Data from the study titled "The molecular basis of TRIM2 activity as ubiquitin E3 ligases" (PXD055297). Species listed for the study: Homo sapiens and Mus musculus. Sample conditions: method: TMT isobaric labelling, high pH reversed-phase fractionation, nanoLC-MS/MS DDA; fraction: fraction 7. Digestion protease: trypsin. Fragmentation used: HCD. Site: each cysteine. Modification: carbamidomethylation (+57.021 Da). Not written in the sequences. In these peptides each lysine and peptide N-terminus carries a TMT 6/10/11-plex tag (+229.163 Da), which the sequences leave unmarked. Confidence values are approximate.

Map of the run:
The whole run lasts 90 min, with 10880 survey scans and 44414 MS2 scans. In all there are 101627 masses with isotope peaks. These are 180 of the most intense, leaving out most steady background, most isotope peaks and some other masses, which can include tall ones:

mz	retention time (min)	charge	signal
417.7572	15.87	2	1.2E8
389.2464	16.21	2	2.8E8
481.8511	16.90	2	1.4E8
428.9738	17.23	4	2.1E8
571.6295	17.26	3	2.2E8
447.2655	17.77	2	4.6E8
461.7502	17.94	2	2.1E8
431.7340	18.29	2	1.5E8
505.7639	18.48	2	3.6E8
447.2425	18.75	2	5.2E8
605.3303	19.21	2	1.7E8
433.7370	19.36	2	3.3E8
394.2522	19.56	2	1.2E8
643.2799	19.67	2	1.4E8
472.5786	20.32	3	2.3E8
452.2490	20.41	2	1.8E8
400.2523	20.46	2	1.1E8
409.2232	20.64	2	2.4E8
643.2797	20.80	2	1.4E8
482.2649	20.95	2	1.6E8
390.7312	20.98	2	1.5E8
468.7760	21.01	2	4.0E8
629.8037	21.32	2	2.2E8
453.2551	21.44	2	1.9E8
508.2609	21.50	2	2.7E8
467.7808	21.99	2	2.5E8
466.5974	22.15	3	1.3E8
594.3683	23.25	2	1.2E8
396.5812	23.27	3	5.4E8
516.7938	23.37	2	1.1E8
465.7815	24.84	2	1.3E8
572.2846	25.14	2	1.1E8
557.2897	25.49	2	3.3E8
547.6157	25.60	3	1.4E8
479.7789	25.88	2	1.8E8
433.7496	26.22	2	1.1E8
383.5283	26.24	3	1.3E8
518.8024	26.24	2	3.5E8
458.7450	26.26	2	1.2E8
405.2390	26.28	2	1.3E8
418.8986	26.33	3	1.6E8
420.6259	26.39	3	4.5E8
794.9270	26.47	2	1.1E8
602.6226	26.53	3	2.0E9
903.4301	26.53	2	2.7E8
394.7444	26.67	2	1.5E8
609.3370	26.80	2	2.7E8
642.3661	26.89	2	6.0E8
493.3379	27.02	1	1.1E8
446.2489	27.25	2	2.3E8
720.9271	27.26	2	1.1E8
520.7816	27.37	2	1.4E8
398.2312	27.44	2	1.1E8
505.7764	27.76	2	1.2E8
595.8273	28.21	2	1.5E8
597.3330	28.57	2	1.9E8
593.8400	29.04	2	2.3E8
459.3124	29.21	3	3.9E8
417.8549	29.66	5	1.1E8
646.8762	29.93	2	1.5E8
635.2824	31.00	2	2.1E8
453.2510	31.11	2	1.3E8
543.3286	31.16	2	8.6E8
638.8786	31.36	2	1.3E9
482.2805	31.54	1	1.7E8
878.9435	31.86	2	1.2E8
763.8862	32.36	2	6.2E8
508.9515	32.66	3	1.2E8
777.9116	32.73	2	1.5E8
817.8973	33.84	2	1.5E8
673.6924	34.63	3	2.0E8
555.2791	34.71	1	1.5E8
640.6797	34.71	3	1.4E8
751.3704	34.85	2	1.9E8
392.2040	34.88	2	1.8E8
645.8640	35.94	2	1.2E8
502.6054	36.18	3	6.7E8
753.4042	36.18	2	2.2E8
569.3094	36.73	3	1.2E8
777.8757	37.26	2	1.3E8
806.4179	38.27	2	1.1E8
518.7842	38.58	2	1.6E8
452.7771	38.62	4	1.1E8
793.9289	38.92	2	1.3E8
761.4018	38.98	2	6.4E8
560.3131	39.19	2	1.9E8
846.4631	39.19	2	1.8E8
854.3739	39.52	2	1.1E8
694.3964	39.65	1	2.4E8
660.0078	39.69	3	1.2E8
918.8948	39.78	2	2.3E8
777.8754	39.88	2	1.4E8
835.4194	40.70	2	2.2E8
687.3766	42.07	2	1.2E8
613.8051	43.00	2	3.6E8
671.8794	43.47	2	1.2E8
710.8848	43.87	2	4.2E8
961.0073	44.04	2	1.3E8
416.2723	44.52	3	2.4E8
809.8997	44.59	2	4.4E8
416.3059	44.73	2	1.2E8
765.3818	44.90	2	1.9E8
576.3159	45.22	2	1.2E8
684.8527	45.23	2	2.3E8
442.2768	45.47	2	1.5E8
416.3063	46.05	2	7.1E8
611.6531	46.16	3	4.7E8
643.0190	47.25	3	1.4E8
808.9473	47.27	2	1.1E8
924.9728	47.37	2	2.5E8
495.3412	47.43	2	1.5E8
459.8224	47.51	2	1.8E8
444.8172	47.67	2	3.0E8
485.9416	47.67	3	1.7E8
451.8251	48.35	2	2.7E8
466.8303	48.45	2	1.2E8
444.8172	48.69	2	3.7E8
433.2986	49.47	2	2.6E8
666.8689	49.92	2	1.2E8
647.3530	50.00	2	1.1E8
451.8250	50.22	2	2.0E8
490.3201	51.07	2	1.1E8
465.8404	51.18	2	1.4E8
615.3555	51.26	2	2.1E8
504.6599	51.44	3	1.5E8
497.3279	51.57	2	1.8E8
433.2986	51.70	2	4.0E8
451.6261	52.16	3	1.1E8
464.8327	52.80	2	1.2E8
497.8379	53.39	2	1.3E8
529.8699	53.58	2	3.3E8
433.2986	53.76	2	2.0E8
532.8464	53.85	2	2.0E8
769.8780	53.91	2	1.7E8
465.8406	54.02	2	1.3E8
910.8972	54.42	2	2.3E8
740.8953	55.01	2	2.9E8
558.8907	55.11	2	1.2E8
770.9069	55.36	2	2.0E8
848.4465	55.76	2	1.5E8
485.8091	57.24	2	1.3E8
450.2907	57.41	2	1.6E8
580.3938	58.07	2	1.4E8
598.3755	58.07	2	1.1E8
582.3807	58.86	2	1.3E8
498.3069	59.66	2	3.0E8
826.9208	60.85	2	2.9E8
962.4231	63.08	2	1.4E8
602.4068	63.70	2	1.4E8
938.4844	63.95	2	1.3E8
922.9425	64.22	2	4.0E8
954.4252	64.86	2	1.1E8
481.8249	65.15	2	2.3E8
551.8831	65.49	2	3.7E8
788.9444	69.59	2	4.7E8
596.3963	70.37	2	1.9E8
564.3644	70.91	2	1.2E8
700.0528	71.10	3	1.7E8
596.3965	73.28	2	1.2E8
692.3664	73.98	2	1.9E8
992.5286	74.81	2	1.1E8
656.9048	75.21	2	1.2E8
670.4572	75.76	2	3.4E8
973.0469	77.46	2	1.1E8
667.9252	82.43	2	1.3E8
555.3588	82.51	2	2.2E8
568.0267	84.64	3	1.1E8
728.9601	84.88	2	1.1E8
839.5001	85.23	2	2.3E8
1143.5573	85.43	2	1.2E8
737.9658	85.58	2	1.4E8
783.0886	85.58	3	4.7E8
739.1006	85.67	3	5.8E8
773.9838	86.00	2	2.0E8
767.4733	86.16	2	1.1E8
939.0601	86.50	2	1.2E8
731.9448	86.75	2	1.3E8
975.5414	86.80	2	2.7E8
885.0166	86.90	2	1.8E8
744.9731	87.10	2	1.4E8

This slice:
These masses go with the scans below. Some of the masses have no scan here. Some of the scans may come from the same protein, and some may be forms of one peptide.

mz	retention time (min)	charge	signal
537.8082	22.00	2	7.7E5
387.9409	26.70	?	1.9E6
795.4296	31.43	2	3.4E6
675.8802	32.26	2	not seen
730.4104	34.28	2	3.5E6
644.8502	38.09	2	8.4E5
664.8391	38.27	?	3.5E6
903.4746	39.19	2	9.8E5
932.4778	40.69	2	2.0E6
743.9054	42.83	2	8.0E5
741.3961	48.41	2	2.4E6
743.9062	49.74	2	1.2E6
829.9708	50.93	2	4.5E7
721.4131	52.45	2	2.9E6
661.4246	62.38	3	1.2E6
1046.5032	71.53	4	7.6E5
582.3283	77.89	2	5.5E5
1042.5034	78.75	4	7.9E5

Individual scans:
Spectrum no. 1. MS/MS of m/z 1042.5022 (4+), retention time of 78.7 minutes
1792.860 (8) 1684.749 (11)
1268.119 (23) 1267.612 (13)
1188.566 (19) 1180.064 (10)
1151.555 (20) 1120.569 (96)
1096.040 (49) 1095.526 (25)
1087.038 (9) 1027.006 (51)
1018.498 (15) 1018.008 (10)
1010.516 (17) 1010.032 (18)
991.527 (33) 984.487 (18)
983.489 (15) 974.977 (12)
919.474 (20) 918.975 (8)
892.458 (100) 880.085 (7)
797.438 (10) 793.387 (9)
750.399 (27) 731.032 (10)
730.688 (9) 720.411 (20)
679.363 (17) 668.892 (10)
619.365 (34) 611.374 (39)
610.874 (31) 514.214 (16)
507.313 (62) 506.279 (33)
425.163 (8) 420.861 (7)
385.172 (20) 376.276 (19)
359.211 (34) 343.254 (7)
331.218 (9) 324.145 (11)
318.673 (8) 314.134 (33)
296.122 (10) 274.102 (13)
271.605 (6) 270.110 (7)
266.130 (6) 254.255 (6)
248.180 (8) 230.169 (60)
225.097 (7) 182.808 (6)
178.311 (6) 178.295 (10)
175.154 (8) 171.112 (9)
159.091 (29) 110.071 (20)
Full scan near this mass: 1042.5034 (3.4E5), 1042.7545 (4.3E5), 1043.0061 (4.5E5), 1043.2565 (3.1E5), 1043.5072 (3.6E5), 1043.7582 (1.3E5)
Peptide: EFITGDVEPTDAESAWHSENEEEDKLAGDMK
Assignment confidence: very strong, 99%
Protein: Nucleosome assembly protein 1-like 4 (Nap1l4, Q78ZA7)
Peak labels:
mz,ion
892.458,b_6+
1120.569,b_8+
507.313,y_2+
230.169,tag ion
1027.006,y_14++
611.374,y_7++ isotope
619.365,b_3+
359.211,b_1+
506.279,b_2+
314.134,internal-PTD
991.527,b_7+
610.874,y_7++
159.091,imm(W)
750.399,y_5+
1095.526,y_15++
1268.119,y_18++ isotope
110.071,imm(H)
385.172,internal-PTDA
720.411,b_4+
1188.566,y_16++
376.276,y_1+
679.363,y_4+
514.214,internal-PTDAE
983.489,y_13++
1018.498,y_14-NH3++
1267.612,y_18++
274.102,internal-TGD
974.977,y_13-NH3++
324.145,internal-WH
1180.064,y_16-NH3++
296.122,internal-PTD-H2O
797.438,y_10++
1018.008,y_14-H2O++
730.688,y_15+++
331.218,a_1+
1087.038,y_15-NH3++
918.975,y_12++
225.097,internal-HS

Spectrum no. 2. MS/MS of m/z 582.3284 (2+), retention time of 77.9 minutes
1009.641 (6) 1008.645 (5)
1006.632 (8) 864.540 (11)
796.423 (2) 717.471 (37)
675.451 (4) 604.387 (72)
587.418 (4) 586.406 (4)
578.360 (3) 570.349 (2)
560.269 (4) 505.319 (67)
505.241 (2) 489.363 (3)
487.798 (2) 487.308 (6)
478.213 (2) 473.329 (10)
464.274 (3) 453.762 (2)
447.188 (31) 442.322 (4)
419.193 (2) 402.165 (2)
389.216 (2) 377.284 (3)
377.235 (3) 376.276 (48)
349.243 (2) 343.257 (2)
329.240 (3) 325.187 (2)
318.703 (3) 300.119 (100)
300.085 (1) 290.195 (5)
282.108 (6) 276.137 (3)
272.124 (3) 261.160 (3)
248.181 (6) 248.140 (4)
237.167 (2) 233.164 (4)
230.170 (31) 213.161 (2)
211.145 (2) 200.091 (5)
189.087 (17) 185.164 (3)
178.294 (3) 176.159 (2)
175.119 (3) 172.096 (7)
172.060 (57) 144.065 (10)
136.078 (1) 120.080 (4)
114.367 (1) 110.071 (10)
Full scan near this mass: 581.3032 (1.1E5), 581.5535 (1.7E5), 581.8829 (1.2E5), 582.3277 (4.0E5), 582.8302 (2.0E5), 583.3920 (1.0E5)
Peptide: unidentified

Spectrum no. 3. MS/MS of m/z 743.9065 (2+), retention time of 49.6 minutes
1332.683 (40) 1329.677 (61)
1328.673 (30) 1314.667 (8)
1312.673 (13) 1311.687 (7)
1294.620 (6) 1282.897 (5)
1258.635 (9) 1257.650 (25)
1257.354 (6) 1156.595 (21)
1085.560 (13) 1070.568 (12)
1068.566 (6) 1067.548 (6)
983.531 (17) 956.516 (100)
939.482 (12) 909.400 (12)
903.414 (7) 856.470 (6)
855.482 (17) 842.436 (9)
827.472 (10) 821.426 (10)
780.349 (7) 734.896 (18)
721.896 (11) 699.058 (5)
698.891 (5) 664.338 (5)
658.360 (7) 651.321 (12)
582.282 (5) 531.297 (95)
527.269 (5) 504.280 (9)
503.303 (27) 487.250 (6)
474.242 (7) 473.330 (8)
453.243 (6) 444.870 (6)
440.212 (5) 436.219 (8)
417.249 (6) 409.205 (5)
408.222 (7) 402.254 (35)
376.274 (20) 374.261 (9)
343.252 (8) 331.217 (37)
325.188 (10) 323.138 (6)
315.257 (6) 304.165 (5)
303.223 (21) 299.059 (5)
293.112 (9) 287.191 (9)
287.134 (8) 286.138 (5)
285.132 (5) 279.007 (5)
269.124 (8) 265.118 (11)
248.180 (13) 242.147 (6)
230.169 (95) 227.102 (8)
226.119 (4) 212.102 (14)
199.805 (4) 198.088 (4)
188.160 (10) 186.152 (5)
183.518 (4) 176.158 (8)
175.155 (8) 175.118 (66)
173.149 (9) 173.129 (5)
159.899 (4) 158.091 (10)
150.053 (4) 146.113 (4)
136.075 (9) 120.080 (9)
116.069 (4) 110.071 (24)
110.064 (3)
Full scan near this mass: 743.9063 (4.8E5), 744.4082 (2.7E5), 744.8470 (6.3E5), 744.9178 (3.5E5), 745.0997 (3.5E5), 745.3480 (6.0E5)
Peptide: TAEPNLQSLER
Assignment confidence: very strong, 99%
Protein: Protein tweety homolog 3 (Ttyh3, Q6P5F7)
Peak labels:
mz,ion
956.516,y_8+
230.169,tag ion
531.297,b_3+
175.118,y_1+
331.217,b_1+
402.254,b_2+
503.303,a_3+
1156.595,y_10+
303.223,a_1+
734.896,precursor-H2O++
855.482,b_6+
983.531,b_7+
212.102,internal-PN
1085.560,y_9+
1312.673,b_10+
1070.568,b_8+
939.482,y_8-NH3+
158.091,y_1-NH3+
325.188,internal-PNL
504.280,y_4+
374.261,a_2+
842.436,y_7-NH3+
287.134,y_2-NH3+
227.102,internal-EP
453.243,internal-PNLQ
1067.548,y_9-H2O+
417.249,y_3+
487.250,y_4-NH3+
304.165,y_2+

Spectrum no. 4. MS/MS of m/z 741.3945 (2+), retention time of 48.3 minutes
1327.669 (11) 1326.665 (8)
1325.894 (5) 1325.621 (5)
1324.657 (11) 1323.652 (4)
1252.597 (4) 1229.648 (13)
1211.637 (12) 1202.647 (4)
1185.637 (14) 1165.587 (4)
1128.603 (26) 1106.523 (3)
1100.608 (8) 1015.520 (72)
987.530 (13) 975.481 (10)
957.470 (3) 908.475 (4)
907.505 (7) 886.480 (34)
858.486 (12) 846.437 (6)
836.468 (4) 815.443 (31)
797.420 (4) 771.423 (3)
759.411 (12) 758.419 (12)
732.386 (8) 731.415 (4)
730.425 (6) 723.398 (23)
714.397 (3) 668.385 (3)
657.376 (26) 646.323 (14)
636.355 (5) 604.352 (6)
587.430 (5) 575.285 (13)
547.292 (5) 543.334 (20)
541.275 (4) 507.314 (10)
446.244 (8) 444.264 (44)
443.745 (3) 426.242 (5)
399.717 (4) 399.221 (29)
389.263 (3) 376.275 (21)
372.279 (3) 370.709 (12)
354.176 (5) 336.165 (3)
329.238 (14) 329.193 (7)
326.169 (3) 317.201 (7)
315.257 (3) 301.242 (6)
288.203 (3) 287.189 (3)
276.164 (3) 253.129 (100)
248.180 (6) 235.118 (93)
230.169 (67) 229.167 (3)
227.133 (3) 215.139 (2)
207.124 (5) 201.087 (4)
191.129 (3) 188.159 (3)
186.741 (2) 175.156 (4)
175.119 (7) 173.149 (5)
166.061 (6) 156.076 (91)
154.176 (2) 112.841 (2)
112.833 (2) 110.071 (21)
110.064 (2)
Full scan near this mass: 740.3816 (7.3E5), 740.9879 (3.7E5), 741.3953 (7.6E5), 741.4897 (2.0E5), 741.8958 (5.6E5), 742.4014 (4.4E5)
Peptide: SEEALSEMK
Assignment confidence: strong, 90%
Protein: Ankycorbin (Rai14, Q9EP71)
Peak labels:
mz,ion
230.169,tag ion
723.398,y_4+
376.275,y_1+
646.323,b_4+
575.285,b_3+
759.411,b_5+
975.481,b_7+
507.314,y_2+
446.244,b_2+
732.386,precursor-H2O++
317.201,b_1+
907.505,y_6+
846.437,b_6+
636.355,y_3+
547.292,a_3+
836.468,y_5+
1165.587,y_8+
731.415,a_5+
957.470,b_7-H2O+
1106.523,b_8+

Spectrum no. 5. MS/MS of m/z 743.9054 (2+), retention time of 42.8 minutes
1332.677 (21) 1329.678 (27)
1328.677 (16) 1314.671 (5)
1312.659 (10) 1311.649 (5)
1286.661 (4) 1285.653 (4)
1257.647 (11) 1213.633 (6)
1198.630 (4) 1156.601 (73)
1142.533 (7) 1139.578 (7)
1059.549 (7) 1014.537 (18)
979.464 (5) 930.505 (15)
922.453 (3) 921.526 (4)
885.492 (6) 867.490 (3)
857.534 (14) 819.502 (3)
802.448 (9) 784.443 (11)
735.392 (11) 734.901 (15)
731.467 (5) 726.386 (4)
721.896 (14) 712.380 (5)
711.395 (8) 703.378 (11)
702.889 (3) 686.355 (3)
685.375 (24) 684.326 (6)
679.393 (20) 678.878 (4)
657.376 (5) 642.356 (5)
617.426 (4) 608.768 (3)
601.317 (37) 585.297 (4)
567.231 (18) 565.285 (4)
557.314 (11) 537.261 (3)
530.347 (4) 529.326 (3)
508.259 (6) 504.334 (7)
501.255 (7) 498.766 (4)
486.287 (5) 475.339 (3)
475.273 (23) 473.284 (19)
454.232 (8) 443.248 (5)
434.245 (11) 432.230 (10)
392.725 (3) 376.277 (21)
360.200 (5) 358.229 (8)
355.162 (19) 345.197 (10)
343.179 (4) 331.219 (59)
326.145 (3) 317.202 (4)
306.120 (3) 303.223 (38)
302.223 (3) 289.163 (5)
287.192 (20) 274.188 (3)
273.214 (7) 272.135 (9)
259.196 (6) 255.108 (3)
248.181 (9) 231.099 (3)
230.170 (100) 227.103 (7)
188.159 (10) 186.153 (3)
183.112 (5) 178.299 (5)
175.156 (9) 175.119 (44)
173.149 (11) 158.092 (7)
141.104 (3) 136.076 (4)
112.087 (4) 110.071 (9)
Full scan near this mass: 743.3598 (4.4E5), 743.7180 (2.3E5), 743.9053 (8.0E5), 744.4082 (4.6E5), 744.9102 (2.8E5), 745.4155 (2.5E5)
Peptide: TPEQVTEIANR
Assignment confidence: very strong, 99%
Protein: Mitochondrial import inner membrane translocase subunit TIM50 (Timm50, Q9D880)
Peak labels:
mz,ion
230.170,tag ion
1156.601,y_10+
331.219,b_1+
175.119,y_1+
303.223,a_1+
685.375,b_4+
355.162,internal-PEQ
473.284,y_4+
1014.537,b_7+
930.505,y_8+
734.901,precursor-H2O++
703.378,y_6+
557.314,b_3+
784.443,b_5+
735.392,precursor-NH3++
272.135,y_2-NH3+
802.448,y_7+
454.232,internal-PEQV
158.092,y_1-NH3+
1059.549,y_9+
1139.578,y_10-NH3+
684.326,internal-PEQVTE
885.492,b_6+
289.163,y_2+
360.200,y_3+
657.376,a_4+
585.297,y_5-NH3+
343.179,y_3-NH3+
112.087,imm(R-NH3)
529.326,a_3+
686.355,y_6-NH3+
392.725,y_7-H2O++
867.490,b_6-H2O+

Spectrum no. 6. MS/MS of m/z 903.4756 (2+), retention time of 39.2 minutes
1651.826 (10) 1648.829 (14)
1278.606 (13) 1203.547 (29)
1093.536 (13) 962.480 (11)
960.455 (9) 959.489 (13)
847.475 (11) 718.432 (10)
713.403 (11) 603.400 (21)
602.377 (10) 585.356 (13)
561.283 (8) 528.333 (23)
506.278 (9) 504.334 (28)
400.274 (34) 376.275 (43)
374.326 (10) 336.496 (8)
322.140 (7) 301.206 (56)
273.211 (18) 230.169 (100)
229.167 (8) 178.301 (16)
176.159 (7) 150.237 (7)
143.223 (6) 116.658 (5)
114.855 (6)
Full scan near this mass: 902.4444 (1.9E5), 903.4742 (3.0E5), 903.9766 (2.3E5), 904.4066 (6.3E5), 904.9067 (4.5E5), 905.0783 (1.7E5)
Peptide: AVQGQMDEDVQK
Assignment confidence: very strong, 99%
Protein: Ankycorbin (Rai14, Q9EP71)
Peak labels:
mz,ion
230.169,tag ion
301.206,b_1+
376.275,y_1+
400.274,b_2+
1203.547,b_9+
504.334,y_2+
528.333,b_3+
603.400,y_3+
273.211,a_1+
585.356,b_4+
959.489,b_7+
1278.606,y_9+
1093.536,y_7+
713.403,b_5+
847.475,y_5+
718.432,y_4+

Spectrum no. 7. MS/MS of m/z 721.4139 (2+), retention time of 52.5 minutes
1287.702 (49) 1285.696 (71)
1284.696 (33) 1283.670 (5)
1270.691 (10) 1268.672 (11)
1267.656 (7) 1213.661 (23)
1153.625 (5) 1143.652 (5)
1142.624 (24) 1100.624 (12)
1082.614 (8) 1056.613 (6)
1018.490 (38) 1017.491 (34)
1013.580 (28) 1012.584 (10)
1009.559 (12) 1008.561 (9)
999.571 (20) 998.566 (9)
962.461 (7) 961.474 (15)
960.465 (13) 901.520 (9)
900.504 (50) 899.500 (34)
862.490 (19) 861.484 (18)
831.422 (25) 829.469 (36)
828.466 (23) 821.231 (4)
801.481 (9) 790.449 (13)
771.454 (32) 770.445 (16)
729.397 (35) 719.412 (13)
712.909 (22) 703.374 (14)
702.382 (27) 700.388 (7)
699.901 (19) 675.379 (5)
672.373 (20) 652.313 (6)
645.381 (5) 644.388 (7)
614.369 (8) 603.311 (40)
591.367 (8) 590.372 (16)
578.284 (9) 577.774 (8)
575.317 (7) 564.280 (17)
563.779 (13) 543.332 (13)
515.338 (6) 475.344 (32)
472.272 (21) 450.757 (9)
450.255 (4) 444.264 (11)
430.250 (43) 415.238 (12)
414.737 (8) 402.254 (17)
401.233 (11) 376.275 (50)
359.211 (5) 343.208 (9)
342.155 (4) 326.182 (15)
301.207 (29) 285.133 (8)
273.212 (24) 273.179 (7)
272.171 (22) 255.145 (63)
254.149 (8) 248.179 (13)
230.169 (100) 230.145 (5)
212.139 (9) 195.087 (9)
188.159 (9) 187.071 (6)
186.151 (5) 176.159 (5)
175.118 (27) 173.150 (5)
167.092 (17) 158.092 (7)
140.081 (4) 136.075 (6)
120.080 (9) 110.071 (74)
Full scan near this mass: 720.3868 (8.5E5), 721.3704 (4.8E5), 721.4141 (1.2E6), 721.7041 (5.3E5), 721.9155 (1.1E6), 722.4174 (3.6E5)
Peptide: AELEGVAVTAPR
Assignment confidence: very strong, 99%
Protein: Coiled-coil domain-containing protein 9 (Ccdc9, Q8VC31)
Peak labels:
mz,ion
230.169,tag ion
255.145,y_2-NH3+
430.250,b_2+
729.397,b_5+
899.500,b_7+
301.207,b_1+
175.118,y_1+
273.212,a_1+
828.466,b_6+
272.171,y_2+
712.909,precursor-NH3++
672.373,b_4+
402.254,a_2+
770.445,y_8+
326.182,y_3-NH3+
543.332,b_3+
1012.584,y_10+
343.208,y_3+
998.566,b_8+
614.369,y_6+
158.092,y_1-NH3+
515.338,a_3+
450.255,y_9++
Apparently also in the isolation window: GNAMVEEGHFAAEDVK/3 at m/z 721.37, with y_1+ 376.275, b_2+ 401.233, b_3+ 472.272, y_2+ 475.344, y_3+ 590.372, b_4+ 603.311, b_5+ 702.382, y_4+ 719.412, y_5+ 790.449, b_6+ 831.422, y_6+ 861.484, b_7+ 960.465, b_8+ 1017.491

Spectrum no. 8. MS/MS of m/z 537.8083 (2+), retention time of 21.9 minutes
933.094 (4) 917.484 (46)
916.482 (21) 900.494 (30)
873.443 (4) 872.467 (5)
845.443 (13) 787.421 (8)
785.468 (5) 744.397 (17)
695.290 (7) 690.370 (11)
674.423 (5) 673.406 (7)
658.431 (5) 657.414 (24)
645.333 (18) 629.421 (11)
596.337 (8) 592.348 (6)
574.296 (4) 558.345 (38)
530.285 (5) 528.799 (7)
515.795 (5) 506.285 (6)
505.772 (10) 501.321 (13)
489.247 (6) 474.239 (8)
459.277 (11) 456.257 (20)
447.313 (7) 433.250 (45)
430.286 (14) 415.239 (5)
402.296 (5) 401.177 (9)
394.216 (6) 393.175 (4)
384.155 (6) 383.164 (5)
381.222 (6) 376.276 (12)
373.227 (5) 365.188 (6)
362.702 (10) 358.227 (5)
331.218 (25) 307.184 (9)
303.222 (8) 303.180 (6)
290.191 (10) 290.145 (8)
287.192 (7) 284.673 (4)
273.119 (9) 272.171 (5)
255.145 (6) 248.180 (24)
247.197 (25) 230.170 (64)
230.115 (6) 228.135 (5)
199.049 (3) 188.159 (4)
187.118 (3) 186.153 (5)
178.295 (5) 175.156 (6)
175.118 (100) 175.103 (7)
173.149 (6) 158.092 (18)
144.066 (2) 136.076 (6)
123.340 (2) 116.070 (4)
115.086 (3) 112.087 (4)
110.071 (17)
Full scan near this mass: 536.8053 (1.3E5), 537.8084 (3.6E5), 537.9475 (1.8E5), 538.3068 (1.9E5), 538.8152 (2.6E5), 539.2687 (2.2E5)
Peptide: TVAGVQDR
Assignment confidence: very strong, 99%
Protein: Protein tweety homolog 3 (Ttyh3, Q6P5F7)
Peak labels:
mz,ion
175.118,y_1+
230.170,tag ion
558.345,b_4+
900.494,b_7+
331.218,b_1+
657.414,b_5+
158.092,y_1-NH3+
645.333,y_6+
744.397,y_7+
430.286,b_2+
501.321,b_3+
629.421,a_5+
273.119,y_2-NH3+
401.177,y_3-NH3+
303.222,a_1+
290.145,y_2+
528.799,precursor-H2O++
785.468,b_6+
228.135,internal-VAG
402.296,a_2+
574.296,y_5+
112.087,imm(R-NH3)

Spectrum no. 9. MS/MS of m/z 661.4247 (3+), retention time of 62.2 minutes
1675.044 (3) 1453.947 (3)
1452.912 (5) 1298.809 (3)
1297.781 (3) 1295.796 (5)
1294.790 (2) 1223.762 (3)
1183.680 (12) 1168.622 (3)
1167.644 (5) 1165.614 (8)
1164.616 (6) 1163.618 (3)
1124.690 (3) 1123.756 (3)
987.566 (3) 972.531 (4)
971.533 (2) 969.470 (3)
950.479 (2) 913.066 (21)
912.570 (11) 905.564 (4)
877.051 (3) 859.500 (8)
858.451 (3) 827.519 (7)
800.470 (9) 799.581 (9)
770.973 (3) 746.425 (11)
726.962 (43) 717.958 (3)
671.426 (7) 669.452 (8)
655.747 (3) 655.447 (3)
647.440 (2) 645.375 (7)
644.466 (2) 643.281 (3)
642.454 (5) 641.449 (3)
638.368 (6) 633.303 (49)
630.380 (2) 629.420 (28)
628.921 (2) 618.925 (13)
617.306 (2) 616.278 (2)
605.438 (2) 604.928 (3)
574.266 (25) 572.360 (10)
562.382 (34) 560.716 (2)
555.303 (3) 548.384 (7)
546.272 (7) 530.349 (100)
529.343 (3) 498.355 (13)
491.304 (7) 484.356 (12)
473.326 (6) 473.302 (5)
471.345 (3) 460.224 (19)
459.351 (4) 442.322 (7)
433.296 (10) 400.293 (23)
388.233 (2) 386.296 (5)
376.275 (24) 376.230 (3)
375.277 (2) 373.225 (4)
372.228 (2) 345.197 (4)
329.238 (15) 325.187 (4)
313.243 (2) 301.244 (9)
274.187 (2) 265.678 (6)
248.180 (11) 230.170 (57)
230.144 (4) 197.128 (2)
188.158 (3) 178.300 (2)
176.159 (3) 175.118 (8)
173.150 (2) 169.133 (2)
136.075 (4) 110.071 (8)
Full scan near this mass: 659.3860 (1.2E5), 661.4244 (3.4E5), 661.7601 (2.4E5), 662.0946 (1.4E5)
Peptide: VLKPVQLTDPGK
Assignment confidence: very strong, 99%
Protein: RNA 3'-terminal phosphate cyclase-like protein (Rcl1, Q9JJT0)
Peak labels:
mz,ion
530.349,y_3+
230.170,tag ion
726.962,b_9++
562.382,b_6++
376.275,y_1+
400.293,b_3++
329.238,b_1+
618.925,b_7++
498.355,b_5++
1183.680,y_9+
746.425,y_5+
433.296,y_2+
799.581,b_3+
301.244,a_1+
859.500,y_6+
669.452,b_8++
442.322,b_2+
827.519,y_11++
645.375,y_4+
265.678,y_3++
1452.912,b_9+
325.187,internal-PVQ
770.973,y_10++
655.747,precursor-NH3+++
471.345,internal-LK
987.566,y_7+
717.958,b_9-H2O++
1123.756,b_6+
197.128,internal-PV
169.133,internal-PV-CO

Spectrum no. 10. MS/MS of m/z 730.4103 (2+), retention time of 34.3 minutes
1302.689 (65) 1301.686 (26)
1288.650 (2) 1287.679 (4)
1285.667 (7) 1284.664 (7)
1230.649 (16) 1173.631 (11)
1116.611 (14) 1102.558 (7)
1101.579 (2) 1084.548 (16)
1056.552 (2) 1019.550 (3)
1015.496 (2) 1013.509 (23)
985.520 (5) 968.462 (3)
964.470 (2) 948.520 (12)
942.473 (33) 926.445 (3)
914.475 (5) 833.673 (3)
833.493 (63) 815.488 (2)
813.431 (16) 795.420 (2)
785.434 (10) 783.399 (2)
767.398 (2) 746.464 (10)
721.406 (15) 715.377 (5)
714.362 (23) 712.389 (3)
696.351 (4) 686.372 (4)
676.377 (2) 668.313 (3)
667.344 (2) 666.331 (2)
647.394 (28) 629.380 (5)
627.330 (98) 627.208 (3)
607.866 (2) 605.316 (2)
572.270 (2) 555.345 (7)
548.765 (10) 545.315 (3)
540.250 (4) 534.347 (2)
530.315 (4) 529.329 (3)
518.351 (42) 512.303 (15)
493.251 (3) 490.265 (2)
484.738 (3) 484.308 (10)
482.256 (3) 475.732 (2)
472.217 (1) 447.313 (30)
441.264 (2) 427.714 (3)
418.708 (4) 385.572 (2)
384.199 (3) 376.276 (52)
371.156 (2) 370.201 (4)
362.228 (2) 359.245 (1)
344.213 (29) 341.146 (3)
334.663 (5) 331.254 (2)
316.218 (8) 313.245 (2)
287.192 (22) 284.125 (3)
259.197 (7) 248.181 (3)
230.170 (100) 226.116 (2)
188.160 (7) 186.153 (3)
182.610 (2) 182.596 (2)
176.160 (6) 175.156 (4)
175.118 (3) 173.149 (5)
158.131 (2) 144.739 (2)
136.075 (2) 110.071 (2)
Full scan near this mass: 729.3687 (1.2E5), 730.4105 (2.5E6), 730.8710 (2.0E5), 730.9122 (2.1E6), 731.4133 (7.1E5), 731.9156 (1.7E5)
Peptide: GGPADSVEAAK
Assignment confidence: very strong, 99%
Protein: Nucleosome assembly protein 1-like 4 (Nap1l4, Q78ZA7)
Peak labels:
mz,ion
230.170,tag ion
627.330,b_5+
833.493,y_6+
376.276,y_1+
518.351,y_3+
942.473,b_8+
447.313,y_2+
344.213,b_2+
647.394,y_4+
1013.509,b_9+
714.362,b_6+
287.192,b_1+
813.431,b_7+
1084.548,b_10+
512.303,b_4+
721.406,precursor-H2O++
1116.611,y_9+
948.520,y_7+
1173.631,y_10+
785.434,a_7+
484.308,a_4+
746.464,y_5+
316.218,a_2+
259.197,a_1+
914.475,a_8+
985.520,a_9+
629.380,y_4-H2O+
686.372,a_6+
696.351,b_6-H2O+
1019.550,y_8+
341.146,internal-GPAD
284.125,internal-PAD
795.420,b_7-H2O+
1056.552,a_10+
441.264,b_3+
371.156,internal-PADS
815.488,y_6-H2O+
226.116,internal-GPA

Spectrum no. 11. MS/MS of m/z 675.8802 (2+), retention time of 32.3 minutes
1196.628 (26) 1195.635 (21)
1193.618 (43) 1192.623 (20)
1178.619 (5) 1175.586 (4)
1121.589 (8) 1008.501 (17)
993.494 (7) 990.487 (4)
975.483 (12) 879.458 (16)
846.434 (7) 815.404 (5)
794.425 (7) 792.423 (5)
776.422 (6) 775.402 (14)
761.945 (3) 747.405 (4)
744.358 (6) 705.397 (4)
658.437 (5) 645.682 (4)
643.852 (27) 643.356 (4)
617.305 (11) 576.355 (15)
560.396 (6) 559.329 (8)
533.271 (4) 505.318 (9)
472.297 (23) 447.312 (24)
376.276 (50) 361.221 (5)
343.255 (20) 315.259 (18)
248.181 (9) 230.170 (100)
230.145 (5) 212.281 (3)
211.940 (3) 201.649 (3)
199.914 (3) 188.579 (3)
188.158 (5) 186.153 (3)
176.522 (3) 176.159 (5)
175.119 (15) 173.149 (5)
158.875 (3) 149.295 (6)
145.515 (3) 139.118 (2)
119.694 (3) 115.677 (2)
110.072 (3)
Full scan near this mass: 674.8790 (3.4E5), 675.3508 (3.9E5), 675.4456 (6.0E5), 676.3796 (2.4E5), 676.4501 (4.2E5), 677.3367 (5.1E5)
Peptide: LESSEAEK
Assignment confidence: very strong, 99%
Protein: Ankycorbin (Rai14, Q9EP71)
Peak labels:
mz,ion
230.170,tag ion
376.276,y_1+
472.297,b_2+
343.255,b_1+
315.259,a_1+
1008.501,y_7+
879.458,y_6+
576.355,y_3+
775.402,b_5+
975.483,b_7+
505.318,y_2+
559.329,b_3+
846.434,b_6+
792.423,y_5+
990.487,y_7-H2O+
747.405,a_5+
705.397,y_4+

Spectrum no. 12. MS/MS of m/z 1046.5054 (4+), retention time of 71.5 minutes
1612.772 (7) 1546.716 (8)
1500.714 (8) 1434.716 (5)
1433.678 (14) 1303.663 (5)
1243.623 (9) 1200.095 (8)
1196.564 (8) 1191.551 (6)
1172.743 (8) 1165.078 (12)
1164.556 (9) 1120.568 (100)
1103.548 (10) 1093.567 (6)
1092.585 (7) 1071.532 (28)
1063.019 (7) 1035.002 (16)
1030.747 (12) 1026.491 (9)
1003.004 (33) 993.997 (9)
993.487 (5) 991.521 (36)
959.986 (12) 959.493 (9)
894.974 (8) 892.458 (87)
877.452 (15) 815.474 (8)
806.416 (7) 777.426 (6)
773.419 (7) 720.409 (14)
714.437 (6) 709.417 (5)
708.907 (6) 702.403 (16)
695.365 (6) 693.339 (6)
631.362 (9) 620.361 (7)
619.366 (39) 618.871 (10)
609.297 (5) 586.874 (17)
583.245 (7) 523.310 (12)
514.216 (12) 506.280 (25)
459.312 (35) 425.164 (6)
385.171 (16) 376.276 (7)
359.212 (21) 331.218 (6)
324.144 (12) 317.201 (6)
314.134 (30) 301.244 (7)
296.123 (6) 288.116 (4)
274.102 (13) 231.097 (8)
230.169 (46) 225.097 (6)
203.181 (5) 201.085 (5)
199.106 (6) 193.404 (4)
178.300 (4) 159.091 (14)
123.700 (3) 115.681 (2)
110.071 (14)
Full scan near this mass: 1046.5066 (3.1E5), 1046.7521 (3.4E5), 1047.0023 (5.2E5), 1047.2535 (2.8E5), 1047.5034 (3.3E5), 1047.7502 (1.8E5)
Against scan 1, the neutral mass is about 16.01 Da heavier. The peaks in common include that scan's b_1+, b_2+, b_3+, b_4+, b_6+, b_7+, b_8+ and y_1+. Moved by the same mass, divided by the ion's charge: scan 1's y_4+ to 695.365, y_7++ to 618.871, y_14++ to 1035.002, y_15++ to 1103.548, y_16++ to 1196.564.
Peptide: EFITGDVEPTDAESAWHSENEEEDKLAGDM[Oxidation]K
Assignment confidence: very strong, 99%
Protein: Nucleosome assembly protein 1-like 4 (Nap1l4, Q78ZA7)
Peak labels:
mz,ion
1120.568,b_8+
892.458,b_6+
230.169,tag ion
619.366,b_3+
991.521,b_7+
459.312,y_2-CH4SO+
1003.004,y_14-CH4SO++
314.134,internal-PTD
1071.532,y_15-CH4SO++
506.280,b_2+
359.212,b_1+
586.874,y_7-CH4SO++
1035.002,y_14++
702.403,b_4-H2O+
385.171,internal-PTDA
159.091,imm(W)
720.409,b_4+
110.071,imm(H)
1433.678,b_11+
274.102,internal-TGD
324.144,internal-WH
514.216,internal-PTDAE
523.310,y_2+
618.871,y_7++
1103.548,y_15++
1026.491,y_14-NH3++
631.362,y_4-CH4SO+
815.474,y_6-CH4SO+
1196.564,y_16++
1172.743,y_7-CH4SO+
376.276,y_1+
777.426,b_5+
199.106,internal-PT
695.365,y_4+
296.123,internal-PTD-H2O
331.218,a_1+
225.097,internal-HS
201.085,internal-AE
288.116,internal-TDA

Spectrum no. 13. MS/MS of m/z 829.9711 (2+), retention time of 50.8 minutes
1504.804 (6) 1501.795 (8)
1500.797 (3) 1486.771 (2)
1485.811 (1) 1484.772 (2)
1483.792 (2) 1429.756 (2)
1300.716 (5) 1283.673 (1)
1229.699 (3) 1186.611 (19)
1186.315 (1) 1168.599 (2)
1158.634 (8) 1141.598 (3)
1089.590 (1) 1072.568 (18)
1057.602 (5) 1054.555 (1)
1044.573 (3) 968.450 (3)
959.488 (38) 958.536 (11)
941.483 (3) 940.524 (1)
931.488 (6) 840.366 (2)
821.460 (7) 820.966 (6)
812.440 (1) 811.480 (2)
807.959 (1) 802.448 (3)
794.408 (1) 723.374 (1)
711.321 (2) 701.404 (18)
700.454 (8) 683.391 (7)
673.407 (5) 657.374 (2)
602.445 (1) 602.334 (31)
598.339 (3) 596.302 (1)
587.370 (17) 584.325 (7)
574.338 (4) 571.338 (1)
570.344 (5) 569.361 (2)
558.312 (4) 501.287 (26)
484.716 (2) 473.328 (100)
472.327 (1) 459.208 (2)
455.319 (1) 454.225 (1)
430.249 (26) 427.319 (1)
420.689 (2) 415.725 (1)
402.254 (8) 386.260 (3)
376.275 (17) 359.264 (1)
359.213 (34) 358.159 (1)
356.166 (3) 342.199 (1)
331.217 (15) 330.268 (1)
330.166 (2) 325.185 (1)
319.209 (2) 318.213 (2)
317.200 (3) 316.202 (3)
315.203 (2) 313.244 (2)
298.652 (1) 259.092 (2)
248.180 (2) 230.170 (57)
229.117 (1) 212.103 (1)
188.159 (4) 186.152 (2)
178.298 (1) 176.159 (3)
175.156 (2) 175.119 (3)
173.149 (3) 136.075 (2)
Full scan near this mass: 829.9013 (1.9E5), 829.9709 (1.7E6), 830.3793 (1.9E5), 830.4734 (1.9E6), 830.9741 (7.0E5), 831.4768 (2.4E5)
Peptide: EAATVEELNPK
Assignment confidence: very strong, 99%
Protein: Nucleosome assembly protein 1-like 4 (Nap1l4, Q78ZA7)
Peak labels:
mz,ion
473.328,y_2+
230.170,tag ion
959.488,b_7+
359.213,b_1+
602.334,b_4+
501.287,b_3+
430.249,b_2+
1186.611,b_9+
1072.568,b_8+
701.404,b_5+
376.275,y_1+
587.370,y_3+
331.217,a_1+
958.536,y_6+
402.254,a_2+
700.454,y_4+
683.391,b_5-H2O+
821.460,precursor-NH3++
584.325,b_4-H2O+
931.488,a_7+
820.966,precursor-H2O++
1057.602,y_7+
673.407,a_5+
570.344,y_3-NH3+
1300.716,y_10+
574.338,a_4+
1229.699,y_9+
1044.573,a_8+
941.483,b_7-H2O+
569.361,y_3-H2O+
1168.599,b_9-H2O+
811.480,y_5-H2O+
259.092,internal-EE
459.208,internal-TVEE
330.166,internal-TVE
455.319,y_2-H2O+
812.440,b_6-H2O+
1054.555,b_8-H2O+
325.185,internal-LNP
1283.673,b_10+
358.159,internal-VEE
940.524,y_6-H2O+
229.117,internal-VE
212.103,internal-NP

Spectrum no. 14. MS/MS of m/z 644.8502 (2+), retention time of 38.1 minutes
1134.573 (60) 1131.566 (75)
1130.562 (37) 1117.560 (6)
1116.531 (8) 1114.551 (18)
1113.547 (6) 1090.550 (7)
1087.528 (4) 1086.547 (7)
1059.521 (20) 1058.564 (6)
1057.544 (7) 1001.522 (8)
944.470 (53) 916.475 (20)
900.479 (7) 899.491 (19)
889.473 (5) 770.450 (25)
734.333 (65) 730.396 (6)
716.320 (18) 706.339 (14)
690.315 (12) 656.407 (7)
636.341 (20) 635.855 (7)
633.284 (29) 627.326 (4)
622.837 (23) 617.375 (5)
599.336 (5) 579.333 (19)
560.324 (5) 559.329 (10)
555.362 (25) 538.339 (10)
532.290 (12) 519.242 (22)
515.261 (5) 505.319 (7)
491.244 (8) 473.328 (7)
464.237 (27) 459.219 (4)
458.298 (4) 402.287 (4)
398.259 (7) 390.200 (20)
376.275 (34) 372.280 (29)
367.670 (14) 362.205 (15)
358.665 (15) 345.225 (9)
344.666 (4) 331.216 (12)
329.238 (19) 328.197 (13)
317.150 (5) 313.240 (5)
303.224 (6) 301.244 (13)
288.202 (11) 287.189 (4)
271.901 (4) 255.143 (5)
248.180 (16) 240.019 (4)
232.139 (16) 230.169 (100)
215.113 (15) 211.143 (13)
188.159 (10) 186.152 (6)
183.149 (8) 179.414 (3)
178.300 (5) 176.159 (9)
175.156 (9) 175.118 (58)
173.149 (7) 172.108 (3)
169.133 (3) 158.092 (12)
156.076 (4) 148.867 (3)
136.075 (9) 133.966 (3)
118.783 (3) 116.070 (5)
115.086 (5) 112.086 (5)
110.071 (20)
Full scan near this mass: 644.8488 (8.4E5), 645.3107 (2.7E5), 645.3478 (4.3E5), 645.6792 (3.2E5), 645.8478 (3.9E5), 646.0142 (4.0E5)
Peptide: CENTPLIGR
Assignment confidence: very strong, 99%
Protein: Protein tweety homolog 3 (Ttyh3, Q6P5F7)
Peak labels:
mz,ion
230.169,tag ion
734.333,b_4+
175.118,y_1+
944.470,b_6+
633.284,b_3+
555.362,y_5+
770.450,y_7+
519.242,b_2+
390.200,b_1+
916.475,a_6+
899.491,y_8+
716.320,b_4-H2O+
232.139,y_2+
215.113,y_2-NH3+
362.205,a_1+
706.339,a_4+
328.197,y_3-NH3+
158.092,y_1-NH3+
538.339,y_5-NH3+
345.225,y_3+
491.244,a_2+
656.407,y_6+
1057.544,b_7+
112.086,imm(R-NH3)

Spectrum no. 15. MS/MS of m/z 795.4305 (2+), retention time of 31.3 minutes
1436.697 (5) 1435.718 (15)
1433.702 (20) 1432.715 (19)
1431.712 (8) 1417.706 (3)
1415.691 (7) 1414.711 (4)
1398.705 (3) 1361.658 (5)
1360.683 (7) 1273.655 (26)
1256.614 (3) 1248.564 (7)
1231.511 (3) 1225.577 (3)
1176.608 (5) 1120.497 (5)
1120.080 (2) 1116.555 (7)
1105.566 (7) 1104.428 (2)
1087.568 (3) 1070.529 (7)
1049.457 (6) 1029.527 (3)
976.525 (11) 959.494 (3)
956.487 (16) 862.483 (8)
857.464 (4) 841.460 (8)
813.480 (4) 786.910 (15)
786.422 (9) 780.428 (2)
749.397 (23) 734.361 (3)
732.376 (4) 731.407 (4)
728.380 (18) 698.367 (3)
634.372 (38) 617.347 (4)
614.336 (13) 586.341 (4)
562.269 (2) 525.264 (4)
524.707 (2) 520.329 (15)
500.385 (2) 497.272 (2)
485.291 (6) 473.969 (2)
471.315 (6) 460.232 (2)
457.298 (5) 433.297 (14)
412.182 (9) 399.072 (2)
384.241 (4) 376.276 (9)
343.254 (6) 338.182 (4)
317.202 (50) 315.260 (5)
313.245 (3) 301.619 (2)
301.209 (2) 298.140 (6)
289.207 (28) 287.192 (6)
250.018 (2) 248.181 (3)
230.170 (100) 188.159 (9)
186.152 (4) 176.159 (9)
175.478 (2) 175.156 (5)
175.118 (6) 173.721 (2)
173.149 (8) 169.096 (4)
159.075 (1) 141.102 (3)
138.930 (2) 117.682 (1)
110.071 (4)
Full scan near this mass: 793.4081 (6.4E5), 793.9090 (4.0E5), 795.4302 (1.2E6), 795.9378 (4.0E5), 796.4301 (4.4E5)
Peptide: SPAENIDNSGK
Assignment confidence: very strong, 99%
Protein: Ankycorbin (Rai14, Q9EP71)
Peak labels:
mz,ion
230.170,tag ion
317.202,b_1+
634.372,y_4+
289.207,a_1+
1273.655,y_10+
749.397,y_5+
728.380,b_5+
956.487,b_7+
786.910,precursor-NH3++
520.329,y_3+
433.297,y_2+
614.336,b_4+
976.525,y_7+
412.182,internal-PAEN
376.276,y_1+
786.422,precursor-H2O++
841.460,b_6+
862.483,y_6+
1105.566,y_8+
1070.529,b_8+
298.140,internal-PAE
485.291,b_3+
1176.608,y_9+
457.298,a_3+
732.376,y_5-NH3+
617.347,y_4-NH3+
586.341,a_4+
169.096,internal-PA
525.264,internal-PAENI
141.102,internal-PA-CO
1087.568,y_8-H2O+
959.494,y_7-NH3+

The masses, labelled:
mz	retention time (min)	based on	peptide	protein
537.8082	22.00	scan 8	TVAGVQDR	Ttyh3
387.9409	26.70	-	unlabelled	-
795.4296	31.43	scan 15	SPAENIDNSGK	Rai14
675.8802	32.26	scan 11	LESSEAEK	Rai14
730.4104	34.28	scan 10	GGPADSVEAAK	Nap1l4
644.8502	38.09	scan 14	CENTPLIGR	Ttyh3
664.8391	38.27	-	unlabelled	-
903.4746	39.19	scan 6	AVQGQMDEDVQK	Rai14
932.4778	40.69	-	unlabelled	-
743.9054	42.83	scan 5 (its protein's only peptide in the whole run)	TPEQVTEIANR	Timm50 (rests on one peptide)
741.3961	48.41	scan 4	SEEALSEMK	Rai14
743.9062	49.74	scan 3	TAEPNLQSLER	Ttyh3
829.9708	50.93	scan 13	EAATVEELNPK	Nap1l4
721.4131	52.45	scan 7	AELEGVAVTAPR	Ccdc9
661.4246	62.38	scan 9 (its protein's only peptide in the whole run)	VLKPVQLTDPGK	Rcl1 (rests on one peptide)
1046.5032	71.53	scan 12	EFITGDVEPTDAESAWHSENEEEDKLAGDM[Oxidation]K	Nap1l4
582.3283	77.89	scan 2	unlabelled	-
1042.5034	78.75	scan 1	EFITGDVEPTDAESAWHSENEEEDKLAGDMK	Nap1l4

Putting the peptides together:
- Scans 1, 10, 12 and 13: 3 peptides of Nucleosome assembly protein 1-like 4 (Nap1l4, Q78ZA7). These scans cover residues 9-19, 108-138 and 147-157 of its 375 residues.
- Scans 3, 8 and 14: 3 peptides of Protein tweety homolog 3 (Ttyh3, Q6P5F7). These scans cover residues 128-135, 146-156 and 486-494 of its 524 residues.
- Scans 4, 6, 11 and 15: 4 peptides of Ankycorbin (Rai14, Q9EP71). These scans cover residues 110-120, 446-453, 694-702 and 952-963 of its 979 residues.